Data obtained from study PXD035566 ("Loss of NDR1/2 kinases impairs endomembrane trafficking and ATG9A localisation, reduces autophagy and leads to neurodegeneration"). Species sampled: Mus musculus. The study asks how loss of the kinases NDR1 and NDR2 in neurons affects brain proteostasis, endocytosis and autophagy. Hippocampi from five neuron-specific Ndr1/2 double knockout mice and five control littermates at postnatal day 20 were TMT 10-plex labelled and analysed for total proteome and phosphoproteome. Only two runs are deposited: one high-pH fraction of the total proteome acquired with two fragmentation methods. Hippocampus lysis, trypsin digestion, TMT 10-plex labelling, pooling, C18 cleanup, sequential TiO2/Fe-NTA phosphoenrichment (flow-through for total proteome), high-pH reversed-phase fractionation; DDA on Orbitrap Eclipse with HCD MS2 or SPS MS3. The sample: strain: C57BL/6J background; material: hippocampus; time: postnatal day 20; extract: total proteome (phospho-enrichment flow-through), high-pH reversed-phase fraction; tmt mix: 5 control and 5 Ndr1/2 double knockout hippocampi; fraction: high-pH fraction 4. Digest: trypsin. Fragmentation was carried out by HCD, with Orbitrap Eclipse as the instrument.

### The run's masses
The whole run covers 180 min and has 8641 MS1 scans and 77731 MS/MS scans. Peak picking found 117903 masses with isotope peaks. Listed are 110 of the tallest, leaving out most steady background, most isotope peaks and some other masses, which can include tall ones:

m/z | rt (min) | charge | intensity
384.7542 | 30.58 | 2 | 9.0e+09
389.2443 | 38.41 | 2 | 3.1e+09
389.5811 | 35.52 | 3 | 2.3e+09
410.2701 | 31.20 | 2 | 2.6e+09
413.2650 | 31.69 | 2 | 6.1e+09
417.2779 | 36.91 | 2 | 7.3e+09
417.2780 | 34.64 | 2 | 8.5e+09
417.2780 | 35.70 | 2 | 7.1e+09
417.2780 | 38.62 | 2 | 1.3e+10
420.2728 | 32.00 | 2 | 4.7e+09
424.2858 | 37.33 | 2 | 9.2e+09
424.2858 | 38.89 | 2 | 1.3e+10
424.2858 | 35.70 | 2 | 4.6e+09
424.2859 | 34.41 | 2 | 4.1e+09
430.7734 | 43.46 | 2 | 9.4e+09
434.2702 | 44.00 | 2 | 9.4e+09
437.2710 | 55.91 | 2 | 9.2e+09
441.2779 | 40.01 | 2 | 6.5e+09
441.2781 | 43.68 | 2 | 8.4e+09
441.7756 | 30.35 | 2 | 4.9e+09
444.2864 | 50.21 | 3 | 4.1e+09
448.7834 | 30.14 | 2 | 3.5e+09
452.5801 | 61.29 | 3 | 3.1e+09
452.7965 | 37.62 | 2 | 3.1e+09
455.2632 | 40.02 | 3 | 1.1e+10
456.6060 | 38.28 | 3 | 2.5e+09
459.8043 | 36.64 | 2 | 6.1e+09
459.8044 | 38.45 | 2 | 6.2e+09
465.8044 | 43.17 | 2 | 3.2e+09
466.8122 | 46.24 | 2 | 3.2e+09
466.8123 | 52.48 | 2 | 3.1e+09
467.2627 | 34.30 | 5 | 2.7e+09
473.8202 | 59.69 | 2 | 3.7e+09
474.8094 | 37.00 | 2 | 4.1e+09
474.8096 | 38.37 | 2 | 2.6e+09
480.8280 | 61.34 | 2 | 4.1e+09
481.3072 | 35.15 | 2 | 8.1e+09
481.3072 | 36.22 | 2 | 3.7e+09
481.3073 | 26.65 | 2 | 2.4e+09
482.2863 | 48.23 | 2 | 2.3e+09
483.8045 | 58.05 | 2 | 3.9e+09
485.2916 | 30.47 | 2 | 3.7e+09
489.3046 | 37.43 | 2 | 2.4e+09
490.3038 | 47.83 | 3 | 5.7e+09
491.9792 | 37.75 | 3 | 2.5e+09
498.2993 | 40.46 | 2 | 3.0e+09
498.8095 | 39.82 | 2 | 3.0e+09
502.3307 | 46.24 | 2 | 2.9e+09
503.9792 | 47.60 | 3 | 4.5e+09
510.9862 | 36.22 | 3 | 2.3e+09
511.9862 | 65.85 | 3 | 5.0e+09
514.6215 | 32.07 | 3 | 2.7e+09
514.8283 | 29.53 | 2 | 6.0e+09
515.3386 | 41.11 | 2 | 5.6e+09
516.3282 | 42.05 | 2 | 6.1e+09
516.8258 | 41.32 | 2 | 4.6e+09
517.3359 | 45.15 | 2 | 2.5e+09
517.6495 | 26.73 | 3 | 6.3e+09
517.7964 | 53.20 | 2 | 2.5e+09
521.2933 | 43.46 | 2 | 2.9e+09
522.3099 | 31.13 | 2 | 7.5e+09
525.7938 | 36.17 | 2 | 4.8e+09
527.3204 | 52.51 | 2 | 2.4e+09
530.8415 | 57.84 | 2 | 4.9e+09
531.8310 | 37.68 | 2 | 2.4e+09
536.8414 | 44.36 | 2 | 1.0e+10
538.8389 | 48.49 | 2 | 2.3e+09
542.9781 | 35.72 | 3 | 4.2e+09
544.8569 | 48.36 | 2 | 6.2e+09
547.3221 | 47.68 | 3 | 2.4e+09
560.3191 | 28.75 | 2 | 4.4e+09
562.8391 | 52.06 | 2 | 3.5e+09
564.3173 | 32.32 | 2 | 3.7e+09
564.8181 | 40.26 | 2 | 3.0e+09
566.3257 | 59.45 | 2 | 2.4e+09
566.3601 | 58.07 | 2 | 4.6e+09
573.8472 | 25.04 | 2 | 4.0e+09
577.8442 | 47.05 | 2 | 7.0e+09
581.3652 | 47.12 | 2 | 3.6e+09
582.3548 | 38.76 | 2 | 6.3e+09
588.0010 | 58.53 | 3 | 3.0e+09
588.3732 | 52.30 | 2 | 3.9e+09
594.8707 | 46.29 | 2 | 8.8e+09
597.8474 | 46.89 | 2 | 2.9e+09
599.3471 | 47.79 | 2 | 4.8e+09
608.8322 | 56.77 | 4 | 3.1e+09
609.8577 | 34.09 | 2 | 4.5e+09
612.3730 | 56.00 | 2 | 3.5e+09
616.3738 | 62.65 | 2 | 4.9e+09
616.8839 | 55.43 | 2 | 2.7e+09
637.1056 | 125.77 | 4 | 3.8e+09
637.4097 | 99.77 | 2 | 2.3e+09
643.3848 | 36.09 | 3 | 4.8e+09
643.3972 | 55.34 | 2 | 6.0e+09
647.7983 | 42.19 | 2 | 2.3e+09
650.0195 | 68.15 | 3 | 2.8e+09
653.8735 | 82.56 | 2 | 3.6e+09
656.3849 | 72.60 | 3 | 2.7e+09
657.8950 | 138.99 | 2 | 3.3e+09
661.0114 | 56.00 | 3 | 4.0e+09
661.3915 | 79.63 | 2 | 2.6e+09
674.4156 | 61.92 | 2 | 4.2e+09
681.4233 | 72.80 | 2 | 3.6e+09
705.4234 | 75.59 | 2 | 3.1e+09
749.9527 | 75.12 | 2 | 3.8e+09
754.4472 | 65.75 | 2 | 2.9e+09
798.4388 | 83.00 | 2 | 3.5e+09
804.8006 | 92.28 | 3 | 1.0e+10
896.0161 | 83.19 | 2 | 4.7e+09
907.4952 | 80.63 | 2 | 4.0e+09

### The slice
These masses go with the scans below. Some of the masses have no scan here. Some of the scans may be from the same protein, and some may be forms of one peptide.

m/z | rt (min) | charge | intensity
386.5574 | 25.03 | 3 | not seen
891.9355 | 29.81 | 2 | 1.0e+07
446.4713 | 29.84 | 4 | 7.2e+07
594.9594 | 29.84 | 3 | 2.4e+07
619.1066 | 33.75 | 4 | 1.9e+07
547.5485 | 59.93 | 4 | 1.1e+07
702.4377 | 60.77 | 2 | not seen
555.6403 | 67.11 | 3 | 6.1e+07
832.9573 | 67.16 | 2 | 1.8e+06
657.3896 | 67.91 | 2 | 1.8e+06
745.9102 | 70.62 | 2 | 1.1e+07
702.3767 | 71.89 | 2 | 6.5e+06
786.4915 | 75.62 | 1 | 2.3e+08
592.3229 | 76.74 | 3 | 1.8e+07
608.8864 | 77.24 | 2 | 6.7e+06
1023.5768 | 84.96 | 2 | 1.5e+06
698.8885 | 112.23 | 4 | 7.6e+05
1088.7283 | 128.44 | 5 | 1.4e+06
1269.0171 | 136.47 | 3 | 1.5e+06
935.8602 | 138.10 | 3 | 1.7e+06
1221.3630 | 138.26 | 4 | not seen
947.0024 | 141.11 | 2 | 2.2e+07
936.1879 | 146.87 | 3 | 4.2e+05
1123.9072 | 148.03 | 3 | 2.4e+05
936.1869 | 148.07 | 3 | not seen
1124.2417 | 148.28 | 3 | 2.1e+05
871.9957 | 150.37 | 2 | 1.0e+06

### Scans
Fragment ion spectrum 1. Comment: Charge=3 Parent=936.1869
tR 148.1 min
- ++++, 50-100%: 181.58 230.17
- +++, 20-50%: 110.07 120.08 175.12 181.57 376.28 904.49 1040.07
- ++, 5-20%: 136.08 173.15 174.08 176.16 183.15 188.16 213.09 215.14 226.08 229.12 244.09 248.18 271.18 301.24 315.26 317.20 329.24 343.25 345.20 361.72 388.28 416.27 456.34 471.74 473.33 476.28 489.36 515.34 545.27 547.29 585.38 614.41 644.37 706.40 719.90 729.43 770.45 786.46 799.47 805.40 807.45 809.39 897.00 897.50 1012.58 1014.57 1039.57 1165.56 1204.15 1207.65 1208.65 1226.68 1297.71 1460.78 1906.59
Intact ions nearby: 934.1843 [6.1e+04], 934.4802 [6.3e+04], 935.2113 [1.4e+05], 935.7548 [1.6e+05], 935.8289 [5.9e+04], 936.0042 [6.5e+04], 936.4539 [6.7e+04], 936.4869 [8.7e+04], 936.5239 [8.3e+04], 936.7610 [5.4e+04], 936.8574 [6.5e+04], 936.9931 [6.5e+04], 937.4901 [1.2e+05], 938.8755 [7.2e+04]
Likeliest peptide: (tmt)-SVVVN(deam)GIDLLENVPPRTENELLR 0.90
Source protein: Coronin-2B (Coro2b, Q8BH44)
Matched peaks: 175.12 = y(1), 644.37 = y(5), 897.00 = y(15)++, 1039.57 = y(18)++, 317.20 = b(1), 416.27 = b(2), 515.34 = b(3), 614.41 = b(4), 729.43 = b(5), 786.46 = b(6), 1014.57 = b(8), 271.18 = y(2)-NH3, 1207.65 = y(10)-NH3, 388.28 = a(2), 230.17 = whole tag, 897.50 = y(15)++ M+1, 1208.65 = y(10)-NH3 M+1

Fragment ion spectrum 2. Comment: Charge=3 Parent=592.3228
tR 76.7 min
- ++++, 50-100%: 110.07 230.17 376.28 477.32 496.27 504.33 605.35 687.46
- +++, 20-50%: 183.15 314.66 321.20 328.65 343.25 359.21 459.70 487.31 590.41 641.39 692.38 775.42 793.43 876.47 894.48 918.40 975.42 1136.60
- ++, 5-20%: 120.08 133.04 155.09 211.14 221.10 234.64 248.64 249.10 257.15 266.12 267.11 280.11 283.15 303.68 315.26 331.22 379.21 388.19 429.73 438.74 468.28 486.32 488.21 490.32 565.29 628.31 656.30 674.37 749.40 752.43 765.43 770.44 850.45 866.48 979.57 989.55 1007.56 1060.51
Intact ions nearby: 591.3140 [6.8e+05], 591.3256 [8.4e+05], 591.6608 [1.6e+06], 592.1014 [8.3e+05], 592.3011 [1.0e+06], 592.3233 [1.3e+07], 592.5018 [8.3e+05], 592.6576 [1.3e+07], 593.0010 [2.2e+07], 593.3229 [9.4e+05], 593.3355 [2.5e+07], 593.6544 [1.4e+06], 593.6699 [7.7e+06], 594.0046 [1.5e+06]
Likeliest peptide: (tmt)-EHC(cam)FDGIPITK(tmt) 0.99
Source protein: Coronin-2B (Coro2b, Q8BH44)
Matched peaks: 376.28 = y(1), 477.32 = y(2), 590.41 = y(3), 687.46 = y(4), 359.21 = b(1), 496.27 = b(2), 248.64 = b(2)++, 656.30 = b(3), 328.65 = b(3)++, 918.40 = b(5), 459.70 = b(5)++, 975.42 = b(6), 488.21 = b(6)++, 331.22 = a(1), 468.28 = a(2), 628.31 = a(3), 183.15 = IP-CO internal, 211.14 = IP internal, 110.07 = imm(H), 120.08 = imm(F), 133.04 = imm(C(cam)), 230.17 = whole tag
Further peaks fit a co-eluting peptide: (tmt)-LFDSTTLEHQK(tmt), 3+, precursor 593.00. Ions: 490.32 = b(2), 504.33 = y(2), 605.35 = b(3), 641.39 = y(3), 692.38 = b(4), 770.44 = y(4), 793.43 = b(5), 894.48 = b(6), 1007.56 = b(7), 1136.60 = b(8)

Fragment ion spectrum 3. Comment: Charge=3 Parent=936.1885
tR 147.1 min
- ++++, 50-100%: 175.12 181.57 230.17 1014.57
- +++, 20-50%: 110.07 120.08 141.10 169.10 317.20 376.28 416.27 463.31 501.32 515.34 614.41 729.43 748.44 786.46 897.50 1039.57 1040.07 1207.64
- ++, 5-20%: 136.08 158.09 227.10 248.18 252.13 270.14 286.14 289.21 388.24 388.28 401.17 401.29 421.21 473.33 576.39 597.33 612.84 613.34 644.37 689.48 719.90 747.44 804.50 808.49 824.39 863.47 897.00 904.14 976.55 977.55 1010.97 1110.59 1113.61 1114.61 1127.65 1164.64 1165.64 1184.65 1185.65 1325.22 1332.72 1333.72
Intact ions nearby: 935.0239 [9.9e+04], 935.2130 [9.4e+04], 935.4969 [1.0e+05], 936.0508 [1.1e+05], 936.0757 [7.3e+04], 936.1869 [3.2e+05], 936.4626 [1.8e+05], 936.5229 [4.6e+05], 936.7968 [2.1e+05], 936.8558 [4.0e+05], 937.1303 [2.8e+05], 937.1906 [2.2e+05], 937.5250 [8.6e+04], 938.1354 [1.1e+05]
The same precursor as scan 1. Recurring here: that scan's b(4), b(5), b(6), b(8), y(1), y(5), y(15)++ and y(18)++.
Likeliest peptide: (tmt)-SVVVN(deam)GIDLLENVPPRTENELLR 0.99
Source protein: Coronin-2B (Coro2b, Q8BH44)
Matched peaks: 175.12 = y(1), 401.29 = y(3), 644.37 = y(5), 612.84 = y(10)++, 897.00 = y(15)++, 1039.57 = y(18)++, 317.20 = b(1), 416.27 = b(2), 515.34 = b(3), 614.41 = b(4), 729.43 = b(5), 786.46 = b(6), 1014.57 = b(8), 1127.65 = b(9), 158.09 = y(1)-NH3, 1110.59 = y(9)-NH3, 1207.64 = y(10)-NH3, 289.21 = a(1), 388.28 = a(2), 286.14 = N(deam)GI internal, 401.17 = N(deam)GID internal, 230.17 = whole tag, 613.34 = y(10)++ M+1, 897.50 = y(15)++ M+1, 1040.07 = y(18)++ M+1

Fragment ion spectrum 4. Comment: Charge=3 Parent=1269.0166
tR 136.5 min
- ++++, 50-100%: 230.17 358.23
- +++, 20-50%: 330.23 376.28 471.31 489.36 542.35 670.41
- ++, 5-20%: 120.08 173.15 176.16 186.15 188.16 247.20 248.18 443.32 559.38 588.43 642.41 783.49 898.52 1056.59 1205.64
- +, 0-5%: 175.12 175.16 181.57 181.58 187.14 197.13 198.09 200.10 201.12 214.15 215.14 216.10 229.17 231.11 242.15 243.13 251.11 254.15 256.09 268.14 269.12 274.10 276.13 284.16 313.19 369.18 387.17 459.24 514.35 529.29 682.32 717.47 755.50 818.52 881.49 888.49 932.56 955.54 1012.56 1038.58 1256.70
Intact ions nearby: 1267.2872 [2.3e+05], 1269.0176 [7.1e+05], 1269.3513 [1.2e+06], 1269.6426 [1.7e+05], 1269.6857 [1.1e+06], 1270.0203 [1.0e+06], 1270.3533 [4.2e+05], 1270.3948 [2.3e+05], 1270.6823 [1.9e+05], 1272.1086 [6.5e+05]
Likeliest peptide: (tmt)-QLAQIDGTLSTIEFQREALENANTNTEVLK(tmt) 0.99
Source protein: Charged multivesicular body protein 4b (Chmp4b, Q9D8B3)
Matched peaks: 376.28 = y(1), 489.36 = y(2), 588.43 = y(3), 717.47 = y(4), 818.52 = y(5), 932.56 = y(6), 358.23 = b(1), 471.31 = b(2), 542.35 = b(3), 670.41 = b(4), 783.49 = b(5), 898.52 = b(6), 955.54 = b(7), 1056.59 = b(8), 1256.70 = b(10), 881.49 = b(6)-NH3, 1038.58 = b(8)-H2O, 330.23 = a(1), 443.32 = a(2), 514.35 = a(3), 642.41 = a(4), 755.50 = a(5), 187.14 = TL-CO internal, 197.13 = TL-H2O internal, 198.09 = NT-H2O internal, 200.10 = AQ internal, 201.12 = LS internal, 214.15 = QI-CO internal, 215.14 = TL internal, 216.10 = NT internal, 242.15 = QI internal, 243.13 = IE internal, 256.09 = DGT-H2O internal, 274.10 = DGT internal, 276.13 = FQ internal, 313.19 = LAQ internal, 120.08 = imm(F), 230.17 = whole tag

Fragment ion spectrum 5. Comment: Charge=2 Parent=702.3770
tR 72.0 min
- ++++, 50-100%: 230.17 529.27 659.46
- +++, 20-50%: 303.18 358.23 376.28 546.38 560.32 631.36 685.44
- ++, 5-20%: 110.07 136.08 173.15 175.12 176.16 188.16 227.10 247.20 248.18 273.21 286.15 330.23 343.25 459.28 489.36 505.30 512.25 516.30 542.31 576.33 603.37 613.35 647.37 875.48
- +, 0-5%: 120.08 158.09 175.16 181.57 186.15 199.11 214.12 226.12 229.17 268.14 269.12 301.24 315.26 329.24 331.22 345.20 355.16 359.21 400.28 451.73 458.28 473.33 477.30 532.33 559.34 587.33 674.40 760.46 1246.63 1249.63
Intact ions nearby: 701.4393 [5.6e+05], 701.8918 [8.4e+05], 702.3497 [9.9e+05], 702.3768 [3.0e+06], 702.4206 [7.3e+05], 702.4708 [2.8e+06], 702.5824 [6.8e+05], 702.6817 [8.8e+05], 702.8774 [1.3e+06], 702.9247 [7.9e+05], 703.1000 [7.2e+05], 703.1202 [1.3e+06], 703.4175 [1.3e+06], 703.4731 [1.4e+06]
Likeliest peptide: (tmt)-QFAALDPEQR 0.99
Source protein: PHD finger protein 24 (Phf24, Q80TL4)
Matched peaks: 175.12 = y(1), 303.18 = y(2), 529.27 = y(4), 358.23 = b(1), 505.30 = b(2), 576.33 = b(3), 647.37 = b(4), 760.46 = b(5), 875.48 = b(6), 158.09 = y(1)-NH3, 286.15 = y(2)-NH3, 512.25 = y(4)-NH3, 330.23 = a(1), 477.30 = a(2), 355.16 = PEQ internal, 120.08 = imm(F), 230.17 = whole tag

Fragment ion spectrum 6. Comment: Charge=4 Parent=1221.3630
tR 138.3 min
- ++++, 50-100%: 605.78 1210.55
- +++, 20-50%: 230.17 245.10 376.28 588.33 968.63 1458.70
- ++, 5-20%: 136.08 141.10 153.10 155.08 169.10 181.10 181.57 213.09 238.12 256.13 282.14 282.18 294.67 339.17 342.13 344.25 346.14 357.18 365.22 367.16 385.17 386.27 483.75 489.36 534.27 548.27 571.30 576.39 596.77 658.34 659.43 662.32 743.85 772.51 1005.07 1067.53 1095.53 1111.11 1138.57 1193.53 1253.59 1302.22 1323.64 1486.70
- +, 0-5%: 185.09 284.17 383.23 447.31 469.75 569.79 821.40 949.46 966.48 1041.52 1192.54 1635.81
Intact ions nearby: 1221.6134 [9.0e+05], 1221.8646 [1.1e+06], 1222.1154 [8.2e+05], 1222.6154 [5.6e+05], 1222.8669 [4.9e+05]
Likeliest peptide: (tmt)-RSDSYQEDIYPM(ox)TPGTEPALTPDEWLGGINRDPVLM(ox)SLK(tmt) 0.90
Source protein: Coronin-2B (Coro2b, Q8BH44)
Matched peaks: 376.28 = y(1), 489.36 = y(2), 576.39 = y(3), 386.27 = b(1), 588.33 = b(3), 294.67 = b(3)++, 966.48 = b(6), 483.75 = b(6)++, 1095.53 = b(7), 548.27 = b(7)++, 1210.55 = b(8), 605.78 = b(8)++, 1323.64 = b(9), 662.32 = b(9)++, 1486.70 = b(10), 743.85 = b(10)++, 1192.54 = b(19)++, 659.43 = y(4)-CH4SO, 772.51 = y(5)-CH4SO, 968.63 = y(7)-CH4SO, 571.30 = b(3)-NH3, 658.34 = b(4)-NH3, 821.40 = b(5)-NH3, 949.46 = b(6)-NH3, 1193.53 = b(8)-NH3, 596.77 = b(8)-H2O++, 1067.53 = a(7), 1458.70 = a(10), 141.10 = PA-CO internal, 155.08 = PG internal, 169.10 = PA internal, 185.09 = PD-CO internal, 213.09 = PD internal, 238.12 = TPG-H2O internal, 245.10 = PM(ox) internal, 256.13 = TPG internal, 282.18 = PAL internal, 342.13 = PDE internal, 346.14 = PM(ox)T internal, 357.18 = TPGT internal, 383.23 = PALT internal, 385.17 = PGTE internal, 136.08 = imm(Y), 230.17 = whole tag

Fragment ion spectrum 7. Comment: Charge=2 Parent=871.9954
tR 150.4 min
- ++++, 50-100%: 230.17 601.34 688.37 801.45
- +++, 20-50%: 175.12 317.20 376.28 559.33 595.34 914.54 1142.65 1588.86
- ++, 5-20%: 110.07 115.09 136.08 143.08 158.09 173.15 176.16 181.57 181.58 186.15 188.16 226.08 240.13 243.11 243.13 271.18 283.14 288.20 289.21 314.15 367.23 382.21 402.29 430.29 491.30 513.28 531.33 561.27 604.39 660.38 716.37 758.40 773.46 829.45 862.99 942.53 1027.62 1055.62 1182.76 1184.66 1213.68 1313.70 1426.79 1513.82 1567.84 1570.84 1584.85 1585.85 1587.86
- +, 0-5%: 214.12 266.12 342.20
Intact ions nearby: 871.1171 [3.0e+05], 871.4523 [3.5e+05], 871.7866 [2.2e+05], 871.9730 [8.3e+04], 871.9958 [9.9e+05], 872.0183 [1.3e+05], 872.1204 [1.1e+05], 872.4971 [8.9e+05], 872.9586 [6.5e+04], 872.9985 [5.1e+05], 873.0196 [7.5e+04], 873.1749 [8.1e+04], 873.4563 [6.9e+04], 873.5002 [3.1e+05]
Likeliest peptide: (tmt)-SLEELLLDANQLR 0.99
Source protein: Protein scribble homolog (Scrib, Q80U72) (or a close relative)
Matched peaks: 175.12 = y(1), 288.20 = y(2), 601.34 = y(5), 716.37 = y(6), 829.45 = y(7), 942.53 = y(8), 1055.62 = y(9), 1184.66 = y(10), 1313.70 = y(11), 1426.79 = y(12), 317.20 = b(1), 430.29 = b(2), 559.33 = b(3), 688.37 = b(4), 801.45 = b(5), 914.54 = b(6), 1027.62 = b(7), 1142.65 = b(8), 1213.68 = b(9), 158.09 = y(1)-NH3, 271.18 = y(2)-NH3, 513.28 = y(4)-NH3, 289.21 = a(1), 402.29 = a(2), 531.33 = a(3), 660.38 = a(4), 773.46 = a(5), 862.99 = precursor-H2O++, 243.11 = NQ internal, 243.13 = LE internal, 314.15 = ANQ internal, 342.20 = LLD internal, 230.17 = whole tag

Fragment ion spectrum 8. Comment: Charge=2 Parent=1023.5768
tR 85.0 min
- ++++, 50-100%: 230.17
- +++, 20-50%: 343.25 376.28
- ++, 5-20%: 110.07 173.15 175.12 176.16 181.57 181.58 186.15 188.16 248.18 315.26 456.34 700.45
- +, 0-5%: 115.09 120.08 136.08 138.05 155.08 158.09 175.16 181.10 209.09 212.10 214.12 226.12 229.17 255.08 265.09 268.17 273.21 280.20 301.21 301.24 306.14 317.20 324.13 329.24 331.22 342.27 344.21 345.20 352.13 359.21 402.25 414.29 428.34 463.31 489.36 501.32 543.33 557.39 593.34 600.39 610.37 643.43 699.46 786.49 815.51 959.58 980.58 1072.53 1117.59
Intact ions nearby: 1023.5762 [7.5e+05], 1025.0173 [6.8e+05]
Likeliest peptide: (tmt)-LLTTQSEDTQGPGLK(tmt) 0.99
Source protein: Pro-interleukin-16 (Il16, O54824)
Matched peaks: 376.28 = y(1), 489.36 = y(2), 643.43 = y(4), 700.45 = y(5), 343.25 = b(1), 456.34 = b(2), 557.39 = b(3), 786.49 = b(5), 1117.59 = b(8), 315.26 = a(1), 428.34 = a(2), 212.10 = GPG internal, 268.17 = PGL internal, 230.17 = whole tag

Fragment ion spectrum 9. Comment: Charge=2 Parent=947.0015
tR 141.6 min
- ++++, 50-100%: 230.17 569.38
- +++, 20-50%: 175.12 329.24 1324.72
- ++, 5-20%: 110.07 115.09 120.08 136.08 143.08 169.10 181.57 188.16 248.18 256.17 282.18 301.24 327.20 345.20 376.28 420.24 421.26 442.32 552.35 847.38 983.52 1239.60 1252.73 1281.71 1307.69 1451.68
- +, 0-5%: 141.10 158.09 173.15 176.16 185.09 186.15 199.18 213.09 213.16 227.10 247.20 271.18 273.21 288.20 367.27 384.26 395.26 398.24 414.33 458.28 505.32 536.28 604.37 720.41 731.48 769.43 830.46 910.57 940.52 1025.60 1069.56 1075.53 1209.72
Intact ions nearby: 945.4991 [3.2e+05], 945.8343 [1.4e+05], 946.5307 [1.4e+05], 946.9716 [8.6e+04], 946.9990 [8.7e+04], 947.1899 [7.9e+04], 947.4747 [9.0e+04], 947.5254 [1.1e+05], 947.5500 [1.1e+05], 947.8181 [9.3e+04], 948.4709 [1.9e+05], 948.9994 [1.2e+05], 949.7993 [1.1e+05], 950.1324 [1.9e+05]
Likeliest peptide: (tmt)-VIPDC(cam)SLTLEDFVR 0.90
Source protein: PHD finger protein 24 (Phf24, Q80TL4)
Matched peaks: 175.12 = y(1), 421.26 = y(3), 536.28 = y(4), 1239.60 = y(10), 1451.68 = y(12), 329.24 = b(1), 442.32 = b(2), 158.09 = y(1)-NH3, 301.24 = a(1), 414.33 = a(2), 120.08 = imm(F), 230.17 = whole tag

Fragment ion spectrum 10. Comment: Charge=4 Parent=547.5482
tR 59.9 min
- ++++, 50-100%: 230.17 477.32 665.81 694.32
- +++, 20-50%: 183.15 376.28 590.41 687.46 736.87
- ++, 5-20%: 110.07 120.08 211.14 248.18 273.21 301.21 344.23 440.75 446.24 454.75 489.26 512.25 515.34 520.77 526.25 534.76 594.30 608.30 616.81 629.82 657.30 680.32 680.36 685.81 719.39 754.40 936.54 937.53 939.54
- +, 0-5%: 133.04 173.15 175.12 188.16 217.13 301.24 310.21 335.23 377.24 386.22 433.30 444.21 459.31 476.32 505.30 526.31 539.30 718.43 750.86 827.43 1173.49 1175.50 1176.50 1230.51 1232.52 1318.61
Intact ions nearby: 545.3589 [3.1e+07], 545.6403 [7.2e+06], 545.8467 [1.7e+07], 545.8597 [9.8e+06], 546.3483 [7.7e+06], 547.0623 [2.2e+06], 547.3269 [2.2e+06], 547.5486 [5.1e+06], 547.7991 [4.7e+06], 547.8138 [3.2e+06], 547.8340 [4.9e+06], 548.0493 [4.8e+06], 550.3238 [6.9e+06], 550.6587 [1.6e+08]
Relative to scan 2, the neutral mass is about 412.22 Da heavier. Shared peaks include scan 2's y(1), y(2), y(3) and y(4). Shifted by that mass, divided by the ion's charge: that scan's b(2)++ to 454.75 (b(6)++ here), b(3)++ to 534.76 (b(7)++ here), b(5)++ to 665.81 (b(9)++ here), b(6)++ to 694.32 (b(10)++ here).
Likeliest peptide: (tmt)-AANREHC(cam)FDGIPITK(tmt) 0.99
Source protein: Coronin-2B (Coro2b, Q8BH44)
Matched peaks: 376.28 = y(1), 477.32 = y(2), 590.41 = y(3), 687.46 = y(4), 344.23 = y(4)++, 301.21 = b(1), 386.22 = b(5)++, 454.75 = b(6)++, 534.76 = b(7)++, 608.30 = b(8)++, 665.81 = b(9)++, 444.21 = b(9)+++, 694.32 = b(10)++, 750.86 = b(11)++, 459.31 = y(2)-H2O, 335.23 = y(4)-H2O++, 754.40 = b(5)-NH3, 446.24 = b(6)-NH3++, 526.25 = b(7)-NH3++, 657.30 = b(9)-NH3++, 685.81 = b(10)-NH3++, 273.21 = a(1), 183.15 = IP-CO internal, 211.14 = IP internal, 110.07 = imm(H), 120.08 = imm(F), 133.04 = imm(C(cam)), 230.17 = whole tag

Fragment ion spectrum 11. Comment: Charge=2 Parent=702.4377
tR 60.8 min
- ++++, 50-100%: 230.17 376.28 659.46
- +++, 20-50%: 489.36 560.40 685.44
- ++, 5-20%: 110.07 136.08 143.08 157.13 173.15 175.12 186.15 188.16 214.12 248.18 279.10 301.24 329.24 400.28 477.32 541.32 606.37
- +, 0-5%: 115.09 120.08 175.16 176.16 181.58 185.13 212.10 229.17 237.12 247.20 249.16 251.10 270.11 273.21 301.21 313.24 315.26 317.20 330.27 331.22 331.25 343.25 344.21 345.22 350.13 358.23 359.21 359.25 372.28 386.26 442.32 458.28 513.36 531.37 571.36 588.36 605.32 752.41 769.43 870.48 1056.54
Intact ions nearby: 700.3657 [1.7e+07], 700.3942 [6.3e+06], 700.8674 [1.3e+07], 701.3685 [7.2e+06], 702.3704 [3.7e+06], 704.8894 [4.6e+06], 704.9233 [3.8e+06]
Likeliest peptide: no confident match

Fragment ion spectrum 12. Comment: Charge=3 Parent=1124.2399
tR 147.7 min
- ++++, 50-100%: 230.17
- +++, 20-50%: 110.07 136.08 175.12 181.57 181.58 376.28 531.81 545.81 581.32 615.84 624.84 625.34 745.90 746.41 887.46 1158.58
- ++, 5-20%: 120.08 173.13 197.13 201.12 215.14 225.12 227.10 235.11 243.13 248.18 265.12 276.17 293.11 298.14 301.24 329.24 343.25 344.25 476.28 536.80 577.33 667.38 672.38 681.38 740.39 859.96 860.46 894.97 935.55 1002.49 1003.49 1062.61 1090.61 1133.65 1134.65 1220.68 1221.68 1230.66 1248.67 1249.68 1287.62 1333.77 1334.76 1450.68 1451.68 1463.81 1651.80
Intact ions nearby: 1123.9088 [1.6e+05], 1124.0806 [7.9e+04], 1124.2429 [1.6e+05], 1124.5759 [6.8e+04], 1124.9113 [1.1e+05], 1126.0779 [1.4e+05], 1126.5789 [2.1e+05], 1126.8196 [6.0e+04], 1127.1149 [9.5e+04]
Likeliest peptide: (tmt)-RTLSSSTQASIEIDSLYEGVDFYTSITR isolated at M+2 0.99
Source protein: Heat shock-related 70 kDa protein 2 (Hspa2, P17156)
Matched peaks: 175.12 = y(1), 276.17 = y(2), 476.28 = y(4), 577.33 = y(5), 740.39 = y(6), 887.46 = y(7), 1002.49 = y(8), 1158.58 = y(10), 1287.62 = y(11), 1450.68 = y(12), 1090.61 = b(8), 545.81 = b(8)++, 581.32 = b(9)++, 1248.67 = b(10), 624.84 = b(10)++, 681.38 = b(11)++, 745.90 = b(12)++, 859.96 = b(14)++, 536.80 = b(8)-H2O++, 1230.66 = b(10)-H2O, 615.84 = b(10)-H2O++, 672.38 = b(11)-H2O++, 894.97 = b(15)-NH3++, 1062.61 = a(8), 1220.68 = a(10), 173.13 = LS-CO internal, 197.13 = TL-H2O internal, 201.12 = LS internal, 215.14 = TL internal, 225.12 = IE-H2O internal, 243.13 = IE internal, 265.12 = YT internal, 293.11 = YE internal, 120.08 = imm(F), 136.08 = imm(Y), 230.17 = whole tag, 625.34 = b(10)++ M+1, 746.41 = b(12)++ M+1, 860.46 = b(14)++ M+1, 1003.49 = y(8) M+1, 1221.68 = a(10) M+1, 1249.68 = b(10) M+1, 1451.68 = y(12) M+1

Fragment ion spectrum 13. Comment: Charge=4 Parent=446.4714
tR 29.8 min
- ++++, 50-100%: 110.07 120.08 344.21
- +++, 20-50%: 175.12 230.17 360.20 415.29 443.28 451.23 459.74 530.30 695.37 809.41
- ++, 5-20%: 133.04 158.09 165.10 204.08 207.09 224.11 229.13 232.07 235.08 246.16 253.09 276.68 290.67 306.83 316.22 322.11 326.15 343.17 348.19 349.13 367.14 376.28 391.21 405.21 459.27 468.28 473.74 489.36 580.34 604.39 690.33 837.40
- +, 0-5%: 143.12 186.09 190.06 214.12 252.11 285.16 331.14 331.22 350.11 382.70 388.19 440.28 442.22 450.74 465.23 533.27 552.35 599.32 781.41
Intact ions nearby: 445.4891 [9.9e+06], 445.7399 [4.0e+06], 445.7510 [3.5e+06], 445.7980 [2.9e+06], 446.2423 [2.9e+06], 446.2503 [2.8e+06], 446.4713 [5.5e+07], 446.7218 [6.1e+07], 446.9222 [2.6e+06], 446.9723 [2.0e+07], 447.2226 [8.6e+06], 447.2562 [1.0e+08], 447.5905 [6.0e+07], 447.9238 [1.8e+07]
Likeliest peptide: (tmt)-NVHDNHFC(cam)AVNAR 0.99
Source protein: Coronin-2B (Coro2b, Q8BH44)
Matched peaks: 175.12 = y(1), 246.16 = y(2), 360.20 = y(3), 459.27 = y(4), 530.30 = y(5), 690.33 = y(6), 837.40 = y(7), 344.21 = b(1), 443.28 = b(2), 580.34 = b(3), 290.67 = b(3)++, 695.37 = b(4), 348.19 = b(4)++, 809.41 = b(5), 405.21 = b(5)++, 473.74 = b(6)++, 158.09 = y(1)-NH3, 229.13 = y(2)-NH3, 343.17 = y(3)-NH3, 465.23 = b(6)-NH3++, 316.22 = a(1), 415.29 = a(2), 552.35 = a(3), 781.41 = a(5), 186.09 = NA internal, 204.08 = C(cam)A-CO internal, 214.12 = VN internal, 224.11 = NH-CO internal, 232.07 = C(cam)A internal, 252.11 = NH internal, 253.09 = HD internal, 285.16 = AVN internal, 331.14 = C(cam)AV internal, 367.14 = HDN internal, 110.07 = imm(H), 120.08 = imm(F), 133.04 = imm(C(cam)), 230.17 = whole tag

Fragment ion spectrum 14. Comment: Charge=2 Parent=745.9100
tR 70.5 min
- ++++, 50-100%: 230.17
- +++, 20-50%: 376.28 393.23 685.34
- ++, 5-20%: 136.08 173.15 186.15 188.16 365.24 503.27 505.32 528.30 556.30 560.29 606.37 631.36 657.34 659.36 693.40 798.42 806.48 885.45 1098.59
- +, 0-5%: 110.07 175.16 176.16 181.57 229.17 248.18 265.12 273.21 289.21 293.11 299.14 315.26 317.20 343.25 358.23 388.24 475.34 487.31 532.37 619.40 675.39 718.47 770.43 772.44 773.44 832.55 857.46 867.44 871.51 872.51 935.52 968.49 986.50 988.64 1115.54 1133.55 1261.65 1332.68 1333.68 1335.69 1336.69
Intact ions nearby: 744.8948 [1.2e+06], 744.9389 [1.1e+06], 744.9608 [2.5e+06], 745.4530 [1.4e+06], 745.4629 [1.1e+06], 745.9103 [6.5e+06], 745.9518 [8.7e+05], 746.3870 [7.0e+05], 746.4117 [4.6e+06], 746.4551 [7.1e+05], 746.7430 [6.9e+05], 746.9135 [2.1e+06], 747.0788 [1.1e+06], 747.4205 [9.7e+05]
Likeliest peptide: (tmt)-YYEISTEK(tmt) 0.99
Source protein: Coronin-2B (Coro2b, Q8BH44)
Matched peaks: 376.28 = y(1), 505.32 = y(2), 606.37 = y(3), 693.40 = y(4), 806.48 = y(5), 935.52 = y(6), 1098.59 = y(7), 393.23 = b(1), 556.30 = b(2), 685.34 = b(3), 798.42 = b(4), 885.45 = b(5), 986.50 = b(6), 1115.54 = b(7), 487.31 = y(2)-H2O, 675.39 = y(4)-H2O, 867.44 = b(5)-H2O, 968.49 = b(6)-H2O, 365.24 = a(1), 528.30 = a(2), 657.34 = a(3), 770.43 = a(4), 857.46 = a(5), 265.12 = YE-CO internal, 293.11 = YE internal, 136.08 = imm(Y), 230.17 = whole tag

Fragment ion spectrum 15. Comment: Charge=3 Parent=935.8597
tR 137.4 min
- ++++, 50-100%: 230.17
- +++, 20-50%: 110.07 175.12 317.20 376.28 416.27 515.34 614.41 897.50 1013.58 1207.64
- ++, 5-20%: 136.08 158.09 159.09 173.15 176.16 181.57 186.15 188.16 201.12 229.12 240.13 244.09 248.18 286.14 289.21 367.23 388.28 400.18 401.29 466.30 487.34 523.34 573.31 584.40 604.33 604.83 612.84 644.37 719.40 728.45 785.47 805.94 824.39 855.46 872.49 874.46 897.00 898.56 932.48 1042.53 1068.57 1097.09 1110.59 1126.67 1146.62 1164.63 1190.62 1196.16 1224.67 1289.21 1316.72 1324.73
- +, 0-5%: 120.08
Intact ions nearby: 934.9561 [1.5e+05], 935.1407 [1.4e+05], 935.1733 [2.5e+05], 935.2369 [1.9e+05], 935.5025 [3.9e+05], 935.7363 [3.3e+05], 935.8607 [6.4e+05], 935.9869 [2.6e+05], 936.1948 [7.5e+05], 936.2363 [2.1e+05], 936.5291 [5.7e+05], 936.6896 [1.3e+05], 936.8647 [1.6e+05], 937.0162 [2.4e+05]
Relative to scan 1, the neutral mass is about 0.98 Da lighter. Shared peaks include scan 1's b(1), b(2), b(3), b(4), y(1), y(5) and y(15)++. Moved by the same mass: scan 1's b(5) to 728.45, b(6) to 785.47, b(8) to 1013.58.
Likeliest peptide: (tmt)-SVVVNGIDLLENVPPRTENELLR 0.99
Source protein: Coronin-2B (Coro2b, Q8BH44)
Matched peaks: 175.12 = y(1), 401.29 = y(3), 644.37 = y(5), 874.46 = y(7), 1224.67 = y(10), 612.84 = y(10)++, 719.40 = y(12)++, 897.00 = y(15)++, 317.20 = b(1), 416.27 = b(2), 515.34 = b(3), 614.41 = b(4), 728.45 = b(5), 785.47 = b(6), 898.56 = b(7), 1013.58 = b(8), 1126.67 = b(9), 158.09 = y(1)-NH3, 1110.59 = y(9)-NH3, 1207.64 = y(10)-NH3, 604.33 = y(10)-NH3++, 289.21 = a(1), 388.28 = a(2), 487.34 = a(3), 201.12 = ID-CO internal, 229.12 = ID internal, 244.09 = EN internal, 286.14 = GID internal, 400.18 = NGID internal, 230.17 = whole tag, 604.83 = y(10)-NH3++ M+1, 897.50 = y(15)++ M+1

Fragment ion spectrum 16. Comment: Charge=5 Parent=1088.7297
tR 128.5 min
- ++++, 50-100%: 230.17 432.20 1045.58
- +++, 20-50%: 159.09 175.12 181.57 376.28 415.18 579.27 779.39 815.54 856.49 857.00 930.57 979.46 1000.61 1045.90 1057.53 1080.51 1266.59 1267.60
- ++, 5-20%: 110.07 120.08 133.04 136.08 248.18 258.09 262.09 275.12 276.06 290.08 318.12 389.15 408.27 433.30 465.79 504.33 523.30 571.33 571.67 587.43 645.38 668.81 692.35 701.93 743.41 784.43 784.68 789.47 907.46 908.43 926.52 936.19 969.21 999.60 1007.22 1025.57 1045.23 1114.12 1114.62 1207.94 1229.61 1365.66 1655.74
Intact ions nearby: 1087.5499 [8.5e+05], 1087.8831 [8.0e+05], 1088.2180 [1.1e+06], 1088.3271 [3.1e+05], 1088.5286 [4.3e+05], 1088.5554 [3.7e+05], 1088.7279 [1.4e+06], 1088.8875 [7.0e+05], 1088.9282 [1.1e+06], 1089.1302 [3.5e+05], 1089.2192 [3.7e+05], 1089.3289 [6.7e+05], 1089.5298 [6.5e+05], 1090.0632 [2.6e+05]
Likeliest peptide: (tmt)-K(tmt)LDDDK(tmt)PPDIC(cam)LEPREPVVNDEM(ox)C(cam)DVC(cam)EVWTAESLFPC(cam)R isolated at M+2 0.85
Source protein: PHD finger protein 24 (Phf24, Q80TL4)
Matched peaks: 175.12 = y(1), 432.20 = y(3), 579.27 = y(4), 692.35 = y(5), 779.39 = y(6), 908.43 = y(7), 979.46 = y(8), 1080.51 = y(9), 1266.59 = y(10), 1365.66 = y(11), 587.43 = b(1), 815.54 = b(3), 408.27 = b(3)++, 930.57 = b(4), 465.79 = b(4)++, 523.30 = b(5)++, 701.93 = b(6)++, 856.49 = b(9)++, 571.33 = b(9)+++, 1114.12 = b(13)++, 1045.23 = b(21)+++, 318.12 = y(2)-NH3, 415.18 = y(3)-NH3, 258.09 = PC(cam) internal, 262.09 = C(cam)E-CO internal, 276.06 = C(cam)D internal, 290.08 = C(cam)E internal, 389.15 = DIC(cam) internal, 120.08 = imm(F), 133.04 = imm(C(cam)), 159.09 = imm(W), 230.17 = whole tag, 571.67 = b(9)+++ M+1, 857.00 = b(9)++ M+1, 1114.62 = b(13)++ M+1, 1267.60 = y(10) M+1

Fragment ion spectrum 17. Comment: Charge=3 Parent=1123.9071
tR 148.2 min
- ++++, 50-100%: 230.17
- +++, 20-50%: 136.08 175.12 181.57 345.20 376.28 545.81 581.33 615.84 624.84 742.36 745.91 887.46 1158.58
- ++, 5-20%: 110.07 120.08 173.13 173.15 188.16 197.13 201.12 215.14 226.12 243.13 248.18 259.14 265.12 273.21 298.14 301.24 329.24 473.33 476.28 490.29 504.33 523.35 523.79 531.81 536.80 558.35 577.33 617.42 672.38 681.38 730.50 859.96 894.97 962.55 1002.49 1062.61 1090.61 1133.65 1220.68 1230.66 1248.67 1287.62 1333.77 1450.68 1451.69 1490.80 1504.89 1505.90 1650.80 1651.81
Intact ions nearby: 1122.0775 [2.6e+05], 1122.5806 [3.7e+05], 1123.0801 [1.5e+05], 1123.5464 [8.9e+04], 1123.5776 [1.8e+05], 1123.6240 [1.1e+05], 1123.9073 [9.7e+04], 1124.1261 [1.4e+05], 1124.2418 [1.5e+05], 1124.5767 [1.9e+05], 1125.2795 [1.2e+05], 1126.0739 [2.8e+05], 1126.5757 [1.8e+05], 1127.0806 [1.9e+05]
Likeliest peptide: (tmt)-RTLSSSTQASIEIDSLYEGVDFYTSITR isolated at M+1 0.99
Source protein: Heat shock-related 70 kDa protein 2 (Hspa2, P17156)
Matched peaks: 175.12 = y(1), 476.28 = y(4), 577.33 = y(5), 887.46 = y(7), 1002.49 = y(8), 1158.58 = y(10), 1287.62 = y(11), 1450.68 = y(12), 1650.80 = y(14), 962.55 = b(7), 1090.61 = b(8), 545.81 = b(8)++, 581.33 = b(9)++, 1248.67 = b(10), 624.84 = b(10)++, 681.38 = b(11)++, 1490.80 = b(12), 745.91 = b(12)++, 859.96 = b(14)++, 259.14 = y(2)-NH3, 536.80 = b(8)-H2O++, 1230.66 = b(10)-H2O, 615.84 = b(10)-H2O++, 672.38 = b(11)-H2O++, 1062.61 = a(8), 1220.68 = a(10), 173.13 = LS-CO internal, 197.13 = TL-H2O internal, 201.12 = LS internal, 215.14 = TL internal, 243.13 = IE internal, 265.12 = YT internal, 120.08 = imm(F), 136.08 = imm(Y), 230.17 = whole tag, 1451.69 = y(12) M+1, 1651.81 = y(14) M+1

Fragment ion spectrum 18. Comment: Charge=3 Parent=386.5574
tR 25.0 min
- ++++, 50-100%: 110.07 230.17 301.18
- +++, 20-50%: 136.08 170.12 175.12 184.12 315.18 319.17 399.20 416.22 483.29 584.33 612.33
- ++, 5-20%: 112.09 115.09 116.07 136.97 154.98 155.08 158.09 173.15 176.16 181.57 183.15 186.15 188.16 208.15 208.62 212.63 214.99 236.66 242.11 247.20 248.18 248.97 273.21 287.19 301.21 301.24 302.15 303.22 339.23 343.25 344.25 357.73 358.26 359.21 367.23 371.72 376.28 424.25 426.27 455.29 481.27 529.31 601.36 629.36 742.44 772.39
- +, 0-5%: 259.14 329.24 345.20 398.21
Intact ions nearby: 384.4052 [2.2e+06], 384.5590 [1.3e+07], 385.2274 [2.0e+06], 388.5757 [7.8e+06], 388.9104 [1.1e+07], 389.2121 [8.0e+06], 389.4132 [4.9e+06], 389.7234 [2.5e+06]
Likeliest peptide: (tmt)-RGGELPGSR 0.99
Source protein: PHD finger protein 24 (Phf24, Q80TL4)
Matched peaks: 175.12 = y(1), 319.17 = y(3), 416.22 = y(4), 208.62 = y(4)++, 529.31 = y(5), 772.39 = y(8), 629.36 = b(4), 315.18 = b(4)++, 742.44 = b(5), 371.72 = b(5)++, 158.09 = y(1)-NH3, 302.15 = y(3)-NH3, 398.21 = y(4)-H2O, 399.20 = y(4)-NH3, 426.27 = b(2)-NH3, 483.29 = b(3)-NH3, 612.33 = b(4)-NH3, 601.36 = a(4), 242.11 = PGS internal, 112.09 = imm(R-NH3), 230.17 = whole tag

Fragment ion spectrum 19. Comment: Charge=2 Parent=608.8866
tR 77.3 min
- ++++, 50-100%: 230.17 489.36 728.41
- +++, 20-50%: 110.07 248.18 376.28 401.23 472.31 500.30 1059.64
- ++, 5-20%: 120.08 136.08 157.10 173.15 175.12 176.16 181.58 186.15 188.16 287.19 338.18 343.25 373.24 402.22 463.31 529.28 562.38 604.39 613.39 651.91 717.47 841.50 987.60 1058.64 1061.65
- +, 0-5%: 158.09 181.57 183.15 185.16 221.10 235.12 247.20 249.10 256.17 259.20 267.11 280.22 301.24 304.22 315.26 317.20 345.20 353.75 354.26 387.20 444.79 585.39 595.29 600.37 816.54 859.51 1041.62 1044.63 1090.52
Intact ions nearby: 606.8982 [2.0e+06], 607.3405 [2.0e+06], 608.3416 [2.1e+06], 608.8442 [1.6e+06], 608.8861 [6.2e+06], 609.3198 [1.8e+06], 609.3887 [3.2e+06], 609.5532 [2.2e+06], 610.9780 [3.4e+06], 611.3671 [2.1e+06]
Likeliest peptide: (tmt)-GNVLDIK(tmt) 0.99
Source protein: Coronin-2B (Coro2b, Q8BH44) (or a close relative)
Matched peaks: 376.28 = y(1), 489.36 = y(2), 604.39 = y(3), 717.47 = y(4), 816.54 = y(5), 287.19 = b(1), 401.23 = b(2), 500.30 = b(3), 613.39 = b(4), 728.41 = b(5), 841.50 = b(6), 259.20 = a(1), 373.24 = a(2), 472.31 = a(3), 585.39 = a(4), 600.37 = precursor-NH3++, 230.17 = whole tag

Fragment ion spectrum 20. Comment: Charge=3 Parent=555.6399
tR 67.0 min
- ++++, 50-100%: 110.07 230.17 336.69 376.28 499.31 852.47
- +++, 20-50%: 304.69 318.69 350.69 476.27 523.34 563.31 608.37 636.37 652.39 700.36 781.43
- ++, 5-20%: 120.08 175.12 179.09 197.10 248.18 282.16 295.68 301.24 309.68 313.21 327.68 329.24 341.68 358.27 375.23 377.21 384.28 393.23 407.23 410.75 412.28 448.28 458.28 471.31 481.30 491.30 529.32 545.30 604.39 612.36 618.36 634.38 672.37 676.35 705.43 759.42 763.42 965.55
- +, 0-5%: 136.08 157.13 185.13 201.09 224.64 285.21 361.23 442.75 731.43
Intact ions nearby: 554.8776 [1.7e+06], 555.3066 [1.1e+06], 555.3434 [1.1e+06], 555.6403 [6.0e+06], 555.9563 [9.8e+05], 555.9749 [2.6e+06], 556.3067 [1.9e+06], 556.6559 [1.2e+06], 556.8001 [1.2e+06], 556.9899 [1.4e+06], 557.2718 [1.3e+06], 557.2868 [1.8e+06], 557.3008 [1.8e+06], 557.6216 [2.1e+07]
Likeliest peptide: (tmt)-M(ox)VSHLAEEFK(tmt) 0.99
Source protein: Heat shock-related 70 kDa protein 2 (Hspa2, P17156)
Matched peaks: 376.28 = y(1), 523.34 = y(2), 652.39 = y(3), 781.43 = y(4), 852.47 = y(5), 965.55 = y(6), 377.21 = b(1), 476.27 = b(2), 563.31 = b(3), 700.36 = b(4), 350.69 = b(4)++, 407.23 = b(5)++, 442.75 = b(6)++, 358.27 = y(1)-H2O, 634.38 = y(3)-H2O, 763.42 = y(4)-H2O, 412.28 = b(2)-CH4SO, 499.31 = b(3)-CH4SO, 545.30 = b(3)-H2O, 636.37 = b(4)-CH4SO, 341.68 = b(4)-H2O++, 448.28 = a(2), 672.37 = a(4), 157.13 = LA-CO internal, 185.13 = LA internal, 201.09 = AE internal, 110.07 = imm(H), 120.08 = imm(F), 230.17 = whole tag

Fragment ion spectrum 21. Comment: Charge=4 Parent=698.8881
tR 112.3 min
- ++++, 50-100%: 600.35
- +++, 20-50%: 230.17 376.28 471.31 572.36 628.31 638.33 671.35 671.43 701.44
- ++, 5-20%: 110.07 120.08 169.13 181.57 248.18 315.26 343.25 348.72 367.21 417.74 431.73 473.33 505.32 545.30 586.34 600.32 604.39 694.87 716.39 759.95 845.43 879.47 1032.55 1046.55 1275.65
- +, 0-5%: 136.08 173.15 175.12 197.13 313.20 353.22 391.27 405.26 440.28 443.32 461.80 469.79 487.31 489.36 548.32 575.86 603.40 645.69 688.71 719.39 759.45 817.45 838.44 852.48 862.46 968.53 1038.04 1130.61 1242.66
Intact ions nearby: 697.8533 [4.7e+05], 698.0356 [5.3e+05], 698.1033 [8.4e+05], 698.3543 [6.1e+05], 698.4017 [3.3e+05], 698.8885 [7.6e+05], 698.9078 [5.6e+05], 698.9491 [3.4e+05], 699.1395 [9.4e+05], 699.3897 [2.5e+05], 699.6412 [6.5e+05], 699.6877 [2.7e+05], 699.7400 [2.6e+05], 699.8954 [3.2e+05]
Likeliest peptide: (tmt)-ARFEELNADLFRGTLEPVEK(tmt) 0.90
Source protein: Heat shock-related 70 kDa protein 2 (Hspa2, P17156)
Matched peaks: 376.28 = y(1), 505.32 = y(2), 701.44 = y(4), 759.45 = y(11)++, 852.48 = y(13)++, 367.21 = b(4)++, 862.46 = b(5), 431.73 = b(5)++, 545.30 = b(7)++, 1275.65 = b(9), 638.33 = b(9)++, 694.87 = b(10)++, 1046.55 = b(16)++, 487.31 = y(2)-H2O, 440.28 = b(2)-NH3, 716.39 = b(4)-NH3, 845.43 = b(5)-NH3, 1038.04 = b(16)-NH3++, 120.08 = imm(F), 230.17 = whole tag, 759.95 = y(11)++ M+1

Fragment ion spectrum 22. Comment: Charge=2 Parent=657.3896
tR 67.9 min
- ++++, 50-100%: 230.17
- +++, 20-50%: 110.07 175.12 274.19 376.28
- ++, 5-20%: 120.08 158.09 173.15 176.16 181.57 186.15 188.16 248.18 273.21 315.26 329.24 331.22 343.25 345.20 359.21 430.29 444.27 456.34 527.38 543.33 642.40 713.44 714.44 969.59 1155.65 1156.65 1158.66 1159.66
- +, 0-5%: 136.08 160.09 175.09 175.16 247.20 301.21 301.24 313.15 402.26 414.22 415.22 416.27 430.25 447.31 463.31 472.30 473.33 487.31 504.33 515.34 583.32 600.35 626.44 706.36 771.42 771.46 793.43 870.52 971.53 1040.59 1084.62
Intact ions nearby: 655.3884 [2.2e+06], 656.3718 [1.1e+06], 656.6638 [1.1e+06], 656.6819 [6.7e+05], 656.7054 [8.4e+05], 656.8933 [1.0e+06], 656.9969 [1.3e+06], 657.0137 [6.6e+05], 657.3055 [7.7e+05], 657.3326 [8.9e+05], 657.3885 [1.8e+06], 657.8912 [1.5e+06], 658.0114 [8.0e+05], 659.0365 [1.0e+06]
Likeliest peptide: (tmt)-ILAVNGQDVR 0.99
Source protein: Protein scribble homolog (Scrib, Q80U72)
Matched peaks: 175.12 = y(1), 274.19 = y(2), 971.53 = y(9), 343.25 = b(1), 456.34 = b(2), 527.38 = b(3), 626.44 = b(4), 1040.59 = b(8), 158.09 = y(1)-NH3, 315.26 = a(1), 230.17 = whole tag
Further peaks fit a co-eluting peptide: (tmt)-DVVVAPSQLR, 2+, precursor 656.89. Ions: 444.27 = b(2), 543.33 = b(3), 600.35 = y(5), 642.40 = b(4), 713.44 = b(5)

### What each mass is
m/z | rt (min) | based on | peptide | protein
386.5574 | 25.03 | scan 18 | (tmt)-RGGELPGSR | Phf24
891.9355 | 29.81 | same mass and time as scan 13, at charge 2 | (tmt)-NVHDNHFC(cam)AVNAR | Coro2b
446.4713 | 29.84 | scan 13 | (tmt)-NVHDNHFC(cam)AVNAR | Coro2b
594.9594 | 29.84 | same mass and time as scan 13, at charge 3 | (tmt)-NVHDNHFC(cam)AVNAR | Coro2b
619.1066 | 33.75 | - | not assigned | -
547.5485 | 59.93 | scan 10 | (tmt)-AANREHC(cam)FDGIPITK(tmt) | Coro2b
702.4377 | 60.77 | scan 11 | not assigned | -
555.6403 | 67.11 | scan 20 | (tmt)-M(ox)VSHLAEEFK(tmt) | Hspa2
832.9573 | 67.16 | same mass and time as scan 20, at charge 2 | (tmt)-M(ox)VSHLAEEFK(tmt) | Hspa2
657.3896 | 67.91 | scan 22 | (tmt)-ILAVNGQDVR | Scrib
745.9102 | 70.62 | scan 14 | (tmt)-YYEISTEK(tmt) | Coro2b
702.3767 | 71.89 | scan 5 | (tmt)-QFAALDPEQR | Phf24
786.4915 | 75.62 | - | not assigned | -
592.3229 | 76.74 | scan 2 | (tmt)-EHC(cam)FDGIPITK(tmt) | Coro2b
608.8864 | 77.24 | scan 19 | (tmt)-GNVLDIK(tmt) | Coro2b (or a close relative)
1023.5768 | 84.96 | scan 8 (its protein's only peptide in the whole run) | (tmt)-LLTTQSEDTQGPGLK(tmt) | Il16 (rests on one peptide)
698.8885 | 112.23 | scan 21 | (tmt)-ARFEELNADLFRGTLEPVEK(tmt) | Hspa2
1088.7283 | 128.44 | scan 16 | (tmt)-K(tmt)LDDDK(tmt)PPDIC(cam)LEPREPVVNDEM(ox)C(cam)DVC(cam)EVWTAESLFPC(cam)R isolated at M+2 | Phf24
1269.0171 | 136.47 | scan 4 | (tmt)-QLAQIDGTLSTIEFQREALENANTNTEVLK(tmt) | Chmp4b
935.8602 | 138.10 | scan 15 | (tmt)-SVVVNGIDLLENVPPRTENELLR | Coro2b
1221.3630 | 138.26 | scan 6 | (tmt)-RSDSYQEDIYPM(ox)TPGTEPALTPDEWLGGINRDPVLM(ox)SLK(tmt) | Coro2b
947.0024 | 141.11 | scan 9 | (tmt)-VIPDC(cam)SLTLEDFVR | Phf24
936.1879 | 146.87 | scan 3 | (tmt)-SVVVN(deam)GIDLLENVPPRTENELLR | Coro2b
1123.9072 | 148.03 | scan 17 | (tmt)-RTLSSSTQASIEIDSLYEGVDFYTSITR isolated at M+1 | Hspa2
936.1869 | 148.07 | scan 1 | (tmt)-SVVVN(deam)GIDLLENVPPRTENELLR | Coro2b
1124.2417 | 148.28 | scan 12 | (tmt)-RTLSSSTQASIEIDSLYEGVDFYTSITR isolated at M+2 | Hspa2
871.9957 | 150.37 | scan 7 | (tmt)-SLEELLLDANQLR | Scrib (or a close relative)

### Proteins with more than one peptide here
- Scans 1, 2, 3, 6, 10, 13, 14, 15 and 19: 7 peptides of Coronin-2B (Coro2b, Q8BH44). These scans cover residues 24-51, 88-94, 297-304, 360-398 and 418-440 of its 480 residues. 1 of the peptides could also come from a close relative.
- Scans 5, 9, 16 and 18: 4 peptides of PHD finger protein 24 (Phf24, Q80TL4). These scans cover residues 36-44, 110-148, 212-225 and 251-260 of its 400 residues.
- Scans 7 and 22: 2 peptides of Protein scribble homolog (Scrib, Q80U72). These scans cover residues 37-49 and 1044-1053 of its 1665 residues. 1 of the peptides could also come from a close relative.
- Scans 12, 17, 20 and 21: 3 peptides of Heat shock-related 70 kDa protein 2 (Hspa2, P17156). These scans cover residues 240-249 and 275-322 of its 633 residues.